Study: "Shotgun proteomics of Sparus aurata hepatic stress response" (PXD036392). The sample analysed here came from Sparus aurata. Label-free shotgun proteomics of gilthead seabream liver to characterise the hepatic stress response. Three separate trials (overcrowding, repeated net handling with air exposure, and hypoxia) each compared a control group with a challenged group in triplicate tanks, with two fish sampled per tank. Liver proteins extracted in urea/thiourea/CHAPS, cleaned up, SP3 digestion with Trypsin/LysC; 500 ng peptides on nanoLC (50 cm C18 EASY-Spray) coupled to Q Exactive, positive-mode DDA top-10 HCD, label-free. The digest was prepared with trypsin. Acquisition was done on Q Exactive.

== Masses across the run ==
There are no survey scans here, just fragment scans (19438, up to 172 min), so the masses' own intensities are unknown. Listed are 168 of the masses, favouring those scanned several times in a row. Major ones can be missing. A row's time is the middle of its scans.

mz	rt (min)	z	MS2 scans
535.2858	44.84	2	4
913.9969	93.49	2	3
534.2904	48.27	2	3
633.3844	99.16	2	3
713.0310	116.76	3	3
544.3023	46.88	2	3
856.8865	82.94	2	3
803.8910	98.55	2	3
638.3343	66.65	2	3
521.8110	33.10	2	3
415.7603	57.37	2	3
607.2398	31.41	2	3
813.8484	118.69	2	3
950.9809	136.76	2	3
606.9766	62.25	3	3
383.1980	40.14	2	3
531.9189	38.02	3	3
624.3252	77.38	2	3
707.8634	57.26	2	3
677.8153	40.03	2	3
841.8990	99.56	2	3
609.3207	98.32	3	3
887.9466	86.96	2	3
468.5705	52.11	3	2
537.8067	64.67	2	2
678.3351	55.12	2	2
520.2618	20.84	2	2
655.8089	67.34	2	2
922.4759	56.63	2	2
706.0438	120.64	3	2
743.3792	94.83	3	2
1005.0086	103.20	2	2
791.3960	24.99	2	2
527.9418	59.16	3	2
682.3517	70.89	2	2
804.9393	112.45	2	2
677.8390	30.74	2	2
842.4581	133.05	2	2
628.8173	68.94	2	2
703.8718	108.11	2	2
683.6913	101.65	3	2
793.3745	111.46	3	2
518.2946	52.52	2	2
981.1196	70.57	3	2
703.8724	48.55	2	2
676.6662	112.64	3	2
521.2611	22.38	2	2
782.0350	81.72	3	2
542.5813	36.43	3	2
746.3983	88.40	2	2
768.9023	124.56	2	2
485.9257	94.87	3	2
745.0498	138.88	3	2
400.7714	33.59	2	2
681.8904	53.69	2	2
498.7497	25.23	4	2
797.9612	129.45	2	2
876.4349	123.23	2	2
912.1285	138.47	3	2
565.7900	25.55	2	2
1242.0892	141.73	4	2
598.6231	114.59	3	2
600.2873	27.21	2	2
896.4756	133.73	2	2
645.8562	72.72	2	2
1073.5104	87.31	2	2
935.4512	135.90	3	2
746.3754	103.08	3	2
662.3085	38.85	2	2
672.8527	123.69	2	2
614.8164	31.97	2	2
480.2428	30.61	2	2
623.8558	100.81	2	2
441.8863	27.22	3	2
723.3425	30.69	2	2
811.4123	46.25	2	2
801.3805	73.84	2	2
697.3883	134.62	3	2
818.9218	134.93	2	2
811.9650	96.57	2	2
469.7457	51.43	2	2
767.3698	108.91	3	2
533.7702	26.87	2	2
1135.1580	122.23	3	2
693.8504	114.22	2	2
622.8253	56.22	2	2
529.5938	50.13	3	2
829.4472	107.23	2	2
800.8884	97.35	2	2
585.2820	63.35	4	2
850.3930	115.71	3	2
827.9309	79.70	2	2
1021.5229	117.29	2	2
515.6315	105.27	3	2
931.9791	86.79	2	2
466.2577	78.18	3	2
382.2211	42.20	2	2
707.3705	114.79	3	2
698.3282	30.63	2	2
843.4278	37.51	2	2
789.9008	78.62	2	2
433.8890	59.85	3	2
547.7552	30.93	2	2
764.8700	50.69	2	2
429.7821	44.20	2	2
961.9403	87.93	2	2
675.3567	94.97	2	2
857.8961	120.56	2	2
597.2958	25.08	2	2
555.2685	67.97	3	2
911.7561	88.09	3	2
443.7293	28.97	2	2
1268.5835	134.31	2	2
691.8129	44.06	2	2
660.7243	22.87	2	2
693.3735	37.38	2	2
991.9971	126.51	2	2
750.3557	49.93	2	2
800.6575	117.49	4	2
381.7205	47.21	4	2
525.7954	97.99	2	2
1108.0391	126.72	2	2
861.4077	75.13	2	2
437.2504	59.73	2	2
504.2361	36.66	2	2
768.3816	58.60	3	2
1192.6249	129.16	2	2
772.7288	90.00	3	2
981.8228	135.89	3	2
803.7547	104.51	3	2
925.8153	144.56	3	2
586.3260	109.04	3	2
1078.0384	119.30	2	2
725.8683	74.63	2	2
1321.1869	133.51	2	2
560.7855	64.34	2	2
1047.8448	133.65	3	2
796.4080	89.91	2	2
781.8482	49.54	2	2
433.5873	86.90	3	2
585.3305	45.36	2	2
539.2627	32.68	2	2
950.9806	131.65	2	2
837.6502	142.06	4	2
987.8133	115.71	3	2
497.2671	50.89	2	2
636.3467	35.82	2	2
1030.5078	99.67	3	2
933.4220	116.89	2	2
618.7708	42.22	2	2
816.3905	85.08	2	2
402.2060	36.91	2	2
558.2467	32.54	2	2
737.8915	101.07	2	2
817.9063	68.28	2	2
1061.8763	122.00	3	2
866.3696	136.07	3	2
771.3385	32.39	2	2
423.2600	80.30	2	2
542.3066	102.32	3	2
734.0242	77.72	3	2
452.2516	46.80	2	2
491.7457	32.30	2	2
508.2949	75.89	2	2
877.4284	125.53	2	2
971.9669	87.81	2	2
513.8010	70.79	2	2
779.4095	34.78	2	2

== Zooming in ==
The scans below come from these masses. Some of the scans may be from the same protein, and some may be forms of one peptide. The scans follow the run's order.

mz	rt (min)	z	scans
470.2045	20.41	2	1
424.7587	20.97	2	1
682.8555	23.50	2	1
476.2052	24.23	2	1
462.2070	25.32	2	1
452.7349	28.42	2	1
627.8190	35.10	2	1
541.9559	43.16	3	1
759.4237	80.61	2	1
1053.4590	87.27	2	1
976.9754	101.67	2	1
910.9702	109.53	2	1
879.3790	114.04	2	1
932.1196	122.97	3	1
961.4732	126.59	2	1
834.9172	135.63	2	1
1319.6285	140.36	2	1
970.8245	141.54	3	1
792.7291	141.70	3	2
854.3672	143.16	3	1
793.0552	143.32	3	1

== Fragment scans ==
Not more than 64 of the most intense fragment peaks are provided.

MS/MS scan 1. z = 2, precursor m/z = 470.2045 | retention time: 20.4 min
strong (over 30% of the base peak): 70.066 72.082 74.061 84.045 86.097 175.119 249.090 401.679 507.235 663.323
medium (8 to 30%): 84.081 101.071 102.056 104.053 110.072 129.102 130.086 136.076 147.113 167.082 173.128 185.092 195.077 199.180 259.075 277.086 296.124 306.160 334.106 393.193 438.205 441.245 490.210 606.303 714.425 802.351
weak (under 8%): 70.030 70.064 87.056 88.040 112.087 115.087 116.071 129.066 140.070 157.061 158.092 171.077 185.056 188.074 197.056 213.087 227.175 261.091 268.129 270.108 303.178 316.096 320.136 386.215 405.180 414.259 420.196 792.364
Peak assignments: 72.082 Imm-V, 84.045 Imm-E-H2O, 87.056 Imm-N, 102.056 Imm-E, 104.053 Imm-M, 112.087 Imm-R-NH3, 158.092 y1-NH3, 175.119 y1, 213.087 b2-CH4SO, 249.090 a2, 259.075 b2-H2O, 270.108 b3-CH4SO, 277.086 b2, 306.160 y2, 316.096 b3-H2O, 334.106 b3, 393.193 y3, 438.205 p-CH4SO++, 490.210 y4-NH3, 507.235 y4, 606.303 y5, 663.323 y6, 792.364 y7
Top hit: M(+15.99)EGVNSMR [secure]
Protein: Aldehyde dehydrogenase (aldh3a2b, A0A671W9Z7)

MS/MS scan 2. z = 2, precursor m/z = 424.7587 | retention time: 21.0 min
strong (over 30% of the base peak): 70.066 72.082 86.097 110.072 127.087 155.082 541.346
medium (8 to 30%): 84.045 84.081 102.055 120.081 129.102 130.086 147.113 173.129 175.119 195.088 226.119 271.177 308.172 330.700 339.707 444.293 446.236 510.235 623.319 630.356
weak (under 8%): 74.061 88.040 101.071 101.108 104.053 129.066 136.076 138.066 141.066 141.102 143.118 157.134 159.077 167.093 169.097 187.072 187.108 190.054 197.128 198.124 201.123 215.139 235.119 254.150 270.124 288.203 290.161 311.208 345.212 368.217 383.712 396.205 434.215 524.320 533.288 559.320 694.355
Peak assignments: 70.066 Imm-P, 72.082 Imm-V, 86.097 Imm-L/I, 110.072 Imm-H, 127.087 internal-PG-CO, 143.118 a2, 155.082 internal-PG, 167.093 internal-GH-CO, 175.119 y1, 195.088 internal-GH, 235.119 internal-HP, 254.150 internal-PGV, 271.177 y5++, 288.203 y2, 290.161 b3-H2O, 308.172 b3, 339.707 y6++, 368.217 y7++, 444.293 y4, 524.320 y5-NH3, 541.346 y5
Top hit: LGHPGVIR [secure]
Protein: Allantoate amidinohydrolase (S4W3N7)

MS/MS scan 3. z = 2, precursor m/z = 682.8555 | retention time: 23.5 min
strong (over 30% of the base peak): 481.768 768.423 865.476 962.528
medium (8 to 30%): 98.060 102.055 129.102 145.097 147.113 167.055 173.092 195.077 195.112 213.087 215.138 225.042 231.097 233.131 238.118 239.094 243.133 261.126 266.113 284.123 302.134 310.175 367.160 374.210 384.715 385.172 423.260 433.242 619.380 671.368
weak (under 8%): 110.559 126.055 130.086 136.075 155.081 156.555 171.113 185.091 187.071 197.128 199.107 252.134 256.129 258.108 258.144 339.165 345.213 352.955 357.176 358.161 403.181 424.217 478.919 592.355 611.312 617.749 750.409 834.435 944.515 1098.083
Peak assignments: 102.055 a1, 129.102 y1-H2O, 130.086 y1-NH3, 145.097 internal-TA-CO, 147.113 y1, 155.081 internal-TA-H2O, 171.113 internal-TP-CO, 173.092 internal-TA, 195.112 internal-PP, 199.107 internal-TP, 213.087 b2-H2O, 231.097 b2, 284.123 b3-H2O, 302.134 b3, 345.213 y3, 384.715 y7++, 385.172 b4-H2O, 403.181 b4, 424.217 internal-PPQT, 433.242 y8++, 481.768 y9++, 671.368 y6, 750.409 y7-H2O, 768.423 y7, 865.476 y8, 944.515 y9-H2O, 962.528 y9
Top hit: ETATPPPPQTPTK [secure]
Protein: Eukaryotic translation initiation factor 4 gamma 1 (EIF4G1, A0A671XZG8)

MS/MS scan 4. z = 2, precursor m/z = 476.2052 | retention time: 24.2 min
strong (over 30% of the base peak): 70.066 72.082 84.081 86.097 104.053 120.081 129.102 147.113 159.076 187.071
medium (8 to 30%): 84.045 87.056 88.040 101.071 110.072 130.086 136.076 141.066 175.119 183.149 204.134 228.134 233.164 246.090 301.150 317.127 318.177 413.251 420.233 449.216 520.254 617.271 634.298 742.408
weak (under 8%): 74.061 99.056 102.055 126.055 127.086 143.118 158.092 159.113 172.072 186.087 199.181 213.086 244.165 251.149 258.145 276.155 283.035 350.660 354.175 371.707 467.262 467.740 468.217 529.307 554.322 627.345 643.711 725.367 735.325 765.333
Peak assignments: 84.081 Imm-K-NH3, 87.056 Imm-N, 88.040 a1, 104.053 Imm-M, 129.102 y1-H2O, 130.086 y1-NH3, 147.113 y1, 159.076 a2, 187.071 b2, 204.134 y2, 301.150 y3-NH3, 317.127 internal-AMN, 318.177 y3, 449.216 y4, 520.254 y5, 617.271 y6-NH3, 634.298 y6, 765.333 y7
Top hit: DAMNAMNGK [secure]
Protein: Cold inducible RNA binding protein a (cirbpa, A0A671WTP3)

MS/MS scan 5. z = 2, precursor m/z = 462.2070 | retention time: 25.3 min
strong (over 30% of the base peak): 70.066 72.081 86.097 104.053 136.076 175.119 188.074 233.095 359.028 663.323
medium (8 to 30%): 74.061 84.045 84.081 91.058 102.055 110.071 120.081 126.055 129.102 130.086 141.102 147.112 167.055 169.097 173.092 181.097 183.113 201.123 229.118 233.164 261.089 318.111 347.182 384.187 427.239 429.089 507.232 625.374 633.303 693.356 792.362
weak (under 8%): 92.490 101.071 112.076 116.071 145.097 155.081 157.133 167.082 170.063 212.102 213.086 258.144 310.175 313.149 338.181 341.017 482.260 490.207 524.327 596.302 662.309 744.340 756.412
Against scan 1, this peptide measures about 16.00 Da lighter. Recurring here: that scan's y1, y4, y6 and y7. Moved by the same mass: that scan's b2 to 261.089, b3 to 318.111.
Peak assignments: 72.081 Imm-V, 84.045 Imm-E-H2O, 102.055 Imm-E, 104.053 Imm-M, 175.119 y1, 233.095 a2, 261.089 b2, 318.111 b3, 490.207 y4-NH3, 507.232 y4, 663.323 y6, 792.362 y7
Top hit: MEGVNSMR [secure]
Protein: Aldehyde dehydrogenase (aldh3a2b, A0A671W9Z7)

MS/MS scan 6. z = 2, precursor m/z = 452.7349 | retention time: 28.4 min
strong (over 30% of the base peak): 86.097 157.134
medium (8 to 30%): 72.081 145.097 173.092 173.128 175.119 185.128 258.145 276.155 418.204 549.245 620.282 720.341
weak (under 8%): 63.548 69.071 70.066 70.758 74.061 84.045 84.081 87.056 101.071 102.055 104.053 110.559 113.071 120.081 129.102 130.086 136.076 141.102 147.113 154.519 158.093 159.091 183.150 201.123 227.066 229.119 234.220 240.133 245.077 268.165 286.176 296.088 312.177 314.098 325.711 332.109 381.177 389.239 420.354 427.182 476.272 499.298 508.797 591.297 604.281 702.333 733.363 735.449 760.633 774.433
Peak assignments: 84.045 Imm-E-H2O, 84.081 Imm-K-NH3, 86.097 Imm-L/I, 102.055 Imm-E, 129.102 y1-H2O, 130.086 y1-NH3, 147.113 y1, 157.134 a2, 173.128 internal-SI-CO, 185.128 b2, 201.123 internal-SI, 227.066 internal-ED-H2O, 245.077 internal-ED, 258.145 y2-H2O, 276.155 y2, 286.176 a3, 314.098 internal-EDS-H2O, 332.109 internal-EDS, 389.239 y3, 476.272 y4, 591.297 y5, 702.333 y6-H2O, 720.341 y6
Top hit: AIEDSIEK [secure]
Protein: Glutamine synthetase (GLUL, A0A671Z0C8)
Further peaks fit a co-eluting peptide: TALAMGADR [z=2] - 173.092 b2, 175.119 y1, 418.204 y4, 549.245 y5, 620.282 y6, 733.363 y7

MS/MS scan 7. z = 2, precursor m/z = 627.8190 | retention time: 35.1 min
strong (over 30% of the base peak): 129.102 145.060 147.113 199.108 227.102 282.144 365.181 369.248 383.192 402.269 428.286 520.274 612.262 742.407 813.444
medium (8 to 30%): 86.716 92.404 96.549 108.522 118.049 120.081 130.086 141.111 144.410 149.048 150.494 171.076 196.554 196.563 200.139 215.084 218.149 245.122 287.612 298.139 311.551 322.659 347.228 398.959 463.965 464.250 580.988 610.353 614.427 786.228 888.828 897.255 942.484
Peak assignments: 129.102 y1-H2O, 130.086 y1-NH3, 145.060 b2, 147.113 y1, 200.139 y2-H2O, 218.149 y2, 298.139 internal-APE, 428.286 y4, 520.274 y10++, 612.262 internal-PEAAQD, 742.407 y7, 813.444 y8, 942.484 y9
Top hit: SGAPEAAQDPLAK [secure]
Protein: Glycylpeptide N-tetradecanoyltransferase (NMT1, A0A671W3B6)

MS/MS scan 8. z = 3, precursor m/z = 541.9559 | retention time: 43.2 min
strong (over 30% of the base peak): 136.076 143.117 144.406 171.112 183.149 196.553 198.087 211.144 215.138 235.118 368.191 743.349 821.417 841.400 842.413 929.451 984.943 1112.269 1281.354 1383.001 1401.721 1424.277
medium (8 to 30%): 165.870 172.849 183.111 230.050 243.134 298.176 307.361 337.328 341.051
Peak assignments: 143.117 a2, 171.112 b2, 298.176 internal-TVP, 368.191 b4-H2O, 743.349 y6, 842.413 y7, 929.451 y8
Top hit: VANTVPLSVPHC(+57.02)TTK [probable]
Protein: Cytochrome P450 2F2-like (LOC115585903, A0A671VJE1)

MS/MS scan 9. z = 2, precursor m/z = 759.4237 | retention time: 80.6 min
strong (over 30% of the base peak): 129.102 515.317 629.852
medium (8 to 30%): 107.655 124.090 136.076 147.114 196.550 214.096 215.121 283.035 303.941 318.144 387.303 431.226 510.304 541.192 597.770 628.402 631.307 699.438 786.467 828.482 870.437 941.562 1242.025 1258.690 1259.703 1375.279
Peak assignments: 129.102 y1-H2O, 136.076 Imm-Y, 147.114 y1, 318.144 internal-PGY, 431.226 internal-PGYL, 515.317 y5, 628.402 y6, 629.852 y12++, 631.307 internal-PGYLEA, 699.438 y7, 828.482 y8, 941.562 y9, 1258.690 y12, 1259.703 y12 isotope
Top hit: MKPGYLEALPGTLK [secure]
Protein: glutathione transferase (GSTM3, A0A671TME4)

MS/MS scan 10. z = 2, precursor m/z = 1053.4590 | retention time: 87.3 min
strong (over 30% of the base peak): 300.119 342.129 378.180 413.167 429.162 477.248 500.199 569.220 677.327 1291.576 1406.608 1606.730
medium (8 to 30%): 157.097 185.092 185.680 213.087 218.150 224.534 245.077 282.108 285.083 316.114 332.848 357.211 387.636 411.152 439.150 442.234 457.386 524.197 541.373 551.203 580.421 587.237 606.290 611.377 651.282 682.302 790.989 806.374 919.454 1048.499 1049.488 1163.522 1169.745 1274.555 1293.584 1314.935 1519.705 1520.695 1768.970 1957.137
Peak assignments: 157.097 a2, 185.092 b2, 213.087 internal-PD, 218.150 y2, 245.077 internal-DE, 282.108 b3-H2O, 300.119 b3, 316.114 internal-DEA, 342.129 internal-PDE, 378.180 y3, 411.152 b4-H2O, 413.167 internal-PDEA, 429.162 b4, 477.248 y4, 500.199 b5, 569.220 b6-H2O, 587.237 b6, 606.290 y5, 677.327 y6, 682.302 b7-H2O, 806.374 y7, 919.454 y8, 1048.499 y9, 1163.522 y10, 1274.555 y11-NH3, 1291.576 y11, 1406.608 y12, 1519.705 y13, 1520.695 y13 isotope, 1606.730 y14
Top hit: SPDEASIDQDELEAEVC(+57.02)AK [secure]
Protein: Alpha-2-macroglobulin bait region domain-containing protein (LOC115568978, A0A671UBV1)

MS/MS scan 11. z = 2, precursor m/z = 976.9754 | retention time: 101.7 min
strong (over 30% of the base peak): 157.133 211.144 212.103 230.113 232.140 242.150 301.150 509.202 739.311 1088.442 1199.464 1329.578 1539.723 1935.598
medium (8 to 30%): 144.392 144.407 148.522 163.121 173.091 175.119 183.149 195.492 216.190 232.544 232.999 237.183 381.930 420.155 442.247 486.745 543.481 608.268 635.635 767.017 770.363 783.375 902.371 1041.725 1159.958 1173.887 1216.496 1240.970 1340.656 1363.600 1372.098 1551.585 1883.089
Peak assignments: 157.133 a2, 212.103 internal-GAT-H2O, 230.113 internal-GAT, 242.150 b3, 509.202 y4, 608.268 y5, 739.311 y6, 770.363 y13++, 902.371 y7, 1088.442 y9, 1199.464 y10-NH3, 1216.496 y10, 1329.578 y11, 1539.723 y13
Top hit: AIGATPLIQGEYMVSC(+57.02)DK [secure]
Protein: Cathepsin D (CTSDb, A0A024CHZ8)

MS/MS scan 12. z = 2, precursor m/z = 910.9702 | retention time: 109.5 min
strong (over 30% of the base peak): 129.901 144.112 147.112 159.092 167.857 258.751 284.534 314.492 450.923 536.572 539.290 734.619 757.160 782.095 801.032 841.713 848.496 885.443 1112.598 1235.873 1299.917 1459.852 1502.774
Peak assignments: none made
Top hit: no confident match

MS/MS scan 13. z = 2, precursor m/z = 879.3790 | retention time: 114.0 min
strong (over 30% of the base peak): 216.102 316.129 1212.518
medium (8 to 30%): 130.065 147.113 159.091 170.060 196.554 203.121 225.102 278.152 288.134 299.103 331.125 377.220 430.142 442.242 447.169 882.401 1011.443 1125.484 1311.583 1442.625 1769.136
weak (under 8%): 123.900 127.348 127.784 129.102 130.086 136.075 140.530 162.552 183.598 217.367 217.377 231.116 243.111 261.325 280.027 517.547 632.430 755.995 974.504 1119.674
Peak assignments: 129.102 y1-H2O, 130.086 y1-NH3, 147.113 y1, 159.091 Imm-W, 203.121 internal-MV-CO, 231.116 internal-MV, 278.152 y2, 288.134 a2, 316.129 b2, 331.125 internal-SNE, 377.220 y3, 447.169 b3, 882.401 y7, 1011.443 y8, 1125.484 y9, 1212.518 y10, 1311.583 y11, 1442.625 y12
Top hit: WEMVSNENFEDVMK [secure]
Protein: Cellular retinoic acid-binding protein 1 (RBP2, A0A185NW17)

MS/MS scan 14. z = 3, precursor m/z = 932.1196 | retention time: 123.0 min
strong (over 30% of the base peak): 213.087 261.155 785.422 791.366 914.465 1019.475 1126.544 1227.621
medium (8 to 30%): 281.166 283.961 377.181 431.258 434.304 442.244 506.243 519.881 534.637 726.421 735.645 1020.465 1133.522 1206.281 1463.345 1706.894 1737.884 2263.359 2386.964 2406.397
Peak assignments: 213.087 internal-PD, 261.155 y3, 431.258 y5, 785.422 b8, 791.366 y8, 914.465 b9, 1019.475 y10, 1126.544 b11, 1133.522 y11
Top hit: RTTVNAAAEPDFLQFNDLAC(+57.02)EAVGGK [probable]
Protein: Allantoate amidinohydrolase (S4W3N7)

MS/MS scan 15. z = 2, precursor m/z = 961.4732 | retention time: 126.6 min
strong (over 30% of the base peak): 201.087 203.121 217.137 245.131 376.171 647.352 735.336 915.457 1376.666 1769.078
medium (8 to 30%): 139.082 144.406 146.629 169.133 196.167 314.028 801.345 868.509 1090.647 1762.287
Peak assignments: 217.137 a2, 245.131 b2, 376.171 b3, 647.352 y6, 1376.666 y12
Top hit: IMMVAC(+57.02)EQAQLMANLAK [probable]
Protein: Catechol-O-methyltransferase domain containing 1 (COMTD1, A0A671WL19)

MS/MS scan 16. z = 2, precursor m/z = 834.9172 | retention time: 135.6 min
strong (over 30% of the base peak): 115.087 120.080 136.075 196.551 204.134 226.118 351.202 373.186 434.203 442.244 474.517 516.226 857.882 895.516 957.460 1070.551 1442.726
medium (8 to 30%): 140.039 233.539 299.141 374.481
Peak assignments: 120.080 Imm-F, 204.134 y2, 351.202 y3, 373.186 internal-PQF, 434.203 b4-H2O, 957.460 y9, 1070.551 y10, 1442.726 y13
Top hit: EPPQFIASAFTEFGK [probable]
Protein: Allantoate amidinohydrolase (S4W3N7)

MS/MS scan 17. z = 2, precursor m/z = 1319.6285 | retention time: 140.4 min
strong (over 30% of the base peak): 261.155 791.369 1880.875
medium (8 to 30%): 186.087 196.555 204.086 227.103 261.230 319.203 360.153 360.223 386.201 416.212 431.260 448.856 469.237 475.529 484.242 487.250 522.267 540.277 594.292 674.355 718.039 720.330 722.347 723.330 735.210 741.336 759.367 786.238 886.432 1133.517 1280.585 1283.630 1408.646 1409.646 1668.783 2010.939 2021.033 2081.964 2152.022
Against scan 14, this peptide measures about 156.09 Da lighter. The peaks in common include scan 14's y3, y5, y8 and y11.
Peak assignments: 186.087 internal-NA, 227.103 internal-EP, 261.155 y3, 360.153 internal-PDF, 360.223 y4, 386.201 internal-TVNA, 416.212 b4, 431.260 y5, 469.237 b5-H2O, 487.250 b5, 540.277 b6-H2O, 720.330 y7, 741.336 b8-NH3, 791.369 y8, 886.432 y9-H2O, 1133.517 y11, 1280.585 y12, 1408.646 y13, 1409.646 y13 isotope, 1668.783 y15, 1880.875 y17
Top hit: TTVNAAAEPDFLQFNDLAC(+57.02)EAVGGK [secure]
Protein: Allantoate amidinohydrolase (S4W3N7)

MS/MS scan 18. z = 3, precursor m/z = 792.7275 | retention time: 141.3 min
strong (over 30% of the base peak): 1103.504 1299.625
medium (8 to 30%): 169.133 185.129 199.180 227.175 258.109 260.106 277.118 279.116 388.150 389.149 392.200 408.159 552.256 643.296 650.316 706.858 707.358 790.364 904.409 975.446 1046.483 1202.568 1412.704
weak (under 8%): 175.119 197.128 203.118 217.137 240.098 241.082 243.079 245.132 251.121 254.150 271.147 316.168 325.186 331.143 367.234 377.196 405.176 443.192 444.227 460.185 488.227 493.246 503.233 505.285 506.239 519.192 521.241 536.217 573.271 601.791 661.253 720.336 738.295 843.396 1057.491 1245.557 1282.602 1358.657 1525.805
Peak assignments: 169.133 internal-PV-CO, 175.119 y1, 185.129 b2, 197.128 internal-PV, 199.180 internal-IL-CO, 217.137 internal-MI-CO, 227.175 internal-IL, 240.098 internal-QE-H2O, 245.132 internal-MI, 251.121 internal-FM-CO, 254.150 internal-PVG, 258.109 internal-QE, 260.106 internal-MQ, 277.118 internal-EF, 279.116 internal-FM, 316.168 b3, 325.186 internal-PVGA, 331.143 internal-AMQ, 367.234 internal-LPVG, 377.196 y3, 389.149 internal-MQE, 392.200 internal-FMI, 405.176 internal-QEF, 408.159 internal-EFM, 444.227 b4, 460.185 internal-AMQE, 488.227 y8++, 505.285 internal-FMIL, 506.239 y4, 521.241 internal-EFMI, 536.217 internal-MQEF, 552.256 y10++, 573.271 b5, 601.791 y11++, 643.296 y5, 650.316 y12++, 706.858 y13++, 707.358 y13++ isotope, 720.336 b6, 790.364 y6, 904.409 y7, 975.446 y8, 1046.483 y9, 1103.504 y10, 1202.568 y11, 1282.602 y12-NH3, 1299.625 y12, 1412.704 y13, 1525.805 y14
Top hit: LAMQEFMILPVGAANFHEAMR [secure]
Protein: Beta-enolase (ENO3, A0A671TWN1)

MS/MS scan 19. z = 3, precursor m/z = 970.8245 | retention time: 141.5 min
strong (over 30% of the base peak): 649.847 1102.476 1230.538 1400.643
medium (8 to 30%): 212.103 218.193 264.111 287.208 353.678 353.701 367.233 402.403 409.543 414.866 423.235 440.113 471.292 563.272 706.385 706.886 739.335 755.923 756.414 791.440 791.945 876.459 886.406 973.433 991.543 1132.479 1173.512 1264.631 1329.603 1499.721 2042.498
Peak assignments: 423.235 b4, 649.847 b12++, 706.385 b13++, 706.886 b13++ isotope, 739.335 y6, 755.923 b14++, 791.440 b15++, 791.945 b15++ isotope, 886.406 y7, 973.433 y8, 1102.476 y9, 1173.512 y10, 1230.538 y11, 1329.603 y12, 1400.643 y13, 1499.721 y14
Top hit: TIAHPLLHSVNDIVAVGAESFYATNDR [probable]
Protein: Paraoxonase (LOC115567495, A0A671TVX3)

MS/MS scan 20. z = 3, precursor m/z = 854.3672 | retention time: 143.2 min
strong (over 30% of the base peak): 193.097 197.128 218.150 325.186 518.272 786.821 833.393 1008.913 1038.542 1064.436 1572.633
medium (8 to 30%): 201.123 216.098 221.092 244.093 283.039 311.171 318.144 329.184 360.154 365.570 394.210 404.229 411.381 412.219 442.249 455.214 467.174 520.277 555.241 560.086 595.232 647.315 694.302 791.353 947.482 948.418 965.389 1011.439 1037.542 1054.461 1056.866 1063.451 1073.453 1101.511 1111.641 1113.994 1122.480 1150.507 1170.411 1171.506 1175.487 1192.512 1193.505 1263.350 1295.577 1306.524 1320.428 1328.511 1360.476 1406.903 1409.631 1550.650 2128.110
Peak assignments: 193.097 a2, 197.128 internal-PV, 201.123 y2-NH3, 216.098 internal-QS, 218.150 y2, 221.092 b2, 244.093 internal-QD, 311.171 internal-QSI-H2O, 318.144 b3, 325.186 internal-PVQ, 329.184 internal-QSI, 360.154 internal-DPF, 404.229 y3, 412.219 internal-PVQS, 455.214 internal-IEDP, 518.272 y4, 647.315 y5, 786.821 y12++, 833.393 y6, 948.418 y7, 965.389 y15++, 1008.913 y16++, 1063.451 y8, 1064.436 y17-NH3++, 1122.480 y18++, 1328.511 y10, 1572.633 y12
Top hit: GYPVQSIEDPFDQDDWENWAK with a sodium ion in place of a proton (+21.982 Da); the site is not settled [probable]
Protein: Beta-enolase (ENO3, A0A671TWN1)

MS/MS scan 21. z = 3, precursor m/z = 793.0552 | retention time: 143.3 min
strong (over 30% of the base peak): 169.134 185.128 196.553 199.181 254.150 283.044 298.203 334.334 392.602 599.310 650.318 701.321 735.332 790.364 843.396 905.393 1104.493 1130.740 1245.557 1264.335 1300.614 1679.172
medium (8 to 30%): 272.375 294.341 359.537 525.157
Relative to scan 18, this peptide measures about 0.98 Da heavier. The peaks in common include scan 18's b2 and y6. Moved by the same mass: that scan's y7 to 905.393, y10 to 1104.493, y12 to 1300.614.
Peak assignments: 185.128 b2, 254.150 internal-PVG, 790.364 y6, 905.393 y7, 1104.493 y10, 1300.614 y12
Top hit: LAMQEFMILPVGAAN(+0.98)FHEAMR [probable]
Protein: Beta-enolase (ENO3, A0A671TWN1)

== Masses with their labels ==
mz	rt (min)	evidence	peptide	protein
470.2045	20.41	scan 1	M(+15.99)EGVNSMR	aldh3a2b
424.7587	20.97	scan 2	LGHPGVIR	Allantoate amidinohydrolase (S4W3N7)
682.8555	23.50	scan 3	ETATPPPPQTPTK	EIF4G1
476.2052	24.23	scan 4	DAMNAMNGK	cirbpa
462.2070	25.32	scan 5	MEGVNSMR	aldh3a2b
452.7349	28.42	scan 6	AIEDSIEK	GLUL
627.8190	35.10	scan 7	SGAPEAAQDPLAK	NMT1
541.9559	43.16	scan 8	VANTVPLSVPHC(+57.02)TTK	Cytochrome P450 2F2-like (A0A671VJE1)
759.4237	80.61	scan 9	MKPGYLEALPGTLK	GSTM3
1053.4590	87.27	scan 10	SPDEASIDQDELEAEVC(+57.02)AK	Alpha-2-macroglobulin bait region domain-containing protein (A0A671UBV1)
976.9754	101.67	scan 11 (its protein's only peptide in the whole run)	AIGATPLIQGEYMVSC(+57.02)DK	CTSDb (rests on one peptide)
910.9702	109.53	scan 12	unknown	-
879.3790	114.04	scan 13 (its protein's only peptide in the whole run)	WEMVSNENFEDVMK	RBP2 (rests on one peptide)
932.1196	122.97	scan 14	RTTVNAAAEPDFLQFNDLAC(+57.02)EAVGGK	Allantoate amidinohydrolase (S4W3N7)
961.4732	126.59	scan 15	IMMVAC(+57.02)EQAQLMANLAK	COMTD1
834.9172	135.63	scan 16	EPPQFIASAFTEFGK	Allantoate amidinohydrolase (S4W3N7)
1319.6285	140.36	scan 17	TTVNAAAEPDFLQFNDLAC(+57.02)EAVGGK	Allantoate amidinohydrolase (S4W3N7)
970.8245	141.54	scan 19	TIAHPLLHSVNDIVAVGAESFYATNDR	Paraoxonase (A0A671TVX3)
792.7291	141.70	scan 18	LAMQEFMILPVGAANFHEAMR	ENO3
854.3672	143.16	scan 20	GYPVQSIEDPFDQDDWENWAK with a sodium ion in place of a proton (+21.982 Da); the site is not settled	ENO3
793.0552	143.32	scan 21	LAMQEFMILPVGAAN(+0.98)FHEAMR	ENO3

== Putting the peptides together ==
- Scans 2, 14, 16 and 17: 4 peptides of Allantoate amidinohydrolase (S4W3N7). These scans cover residues 5-30, 49-63 and 283-290 of its 399 residues.
- Scans 18, 20 and 21: 2 peptides of Beta-enolase (ENO3, A0A671TWN1). These scans cover residues 91-111 and 214-234 of its 362 residues.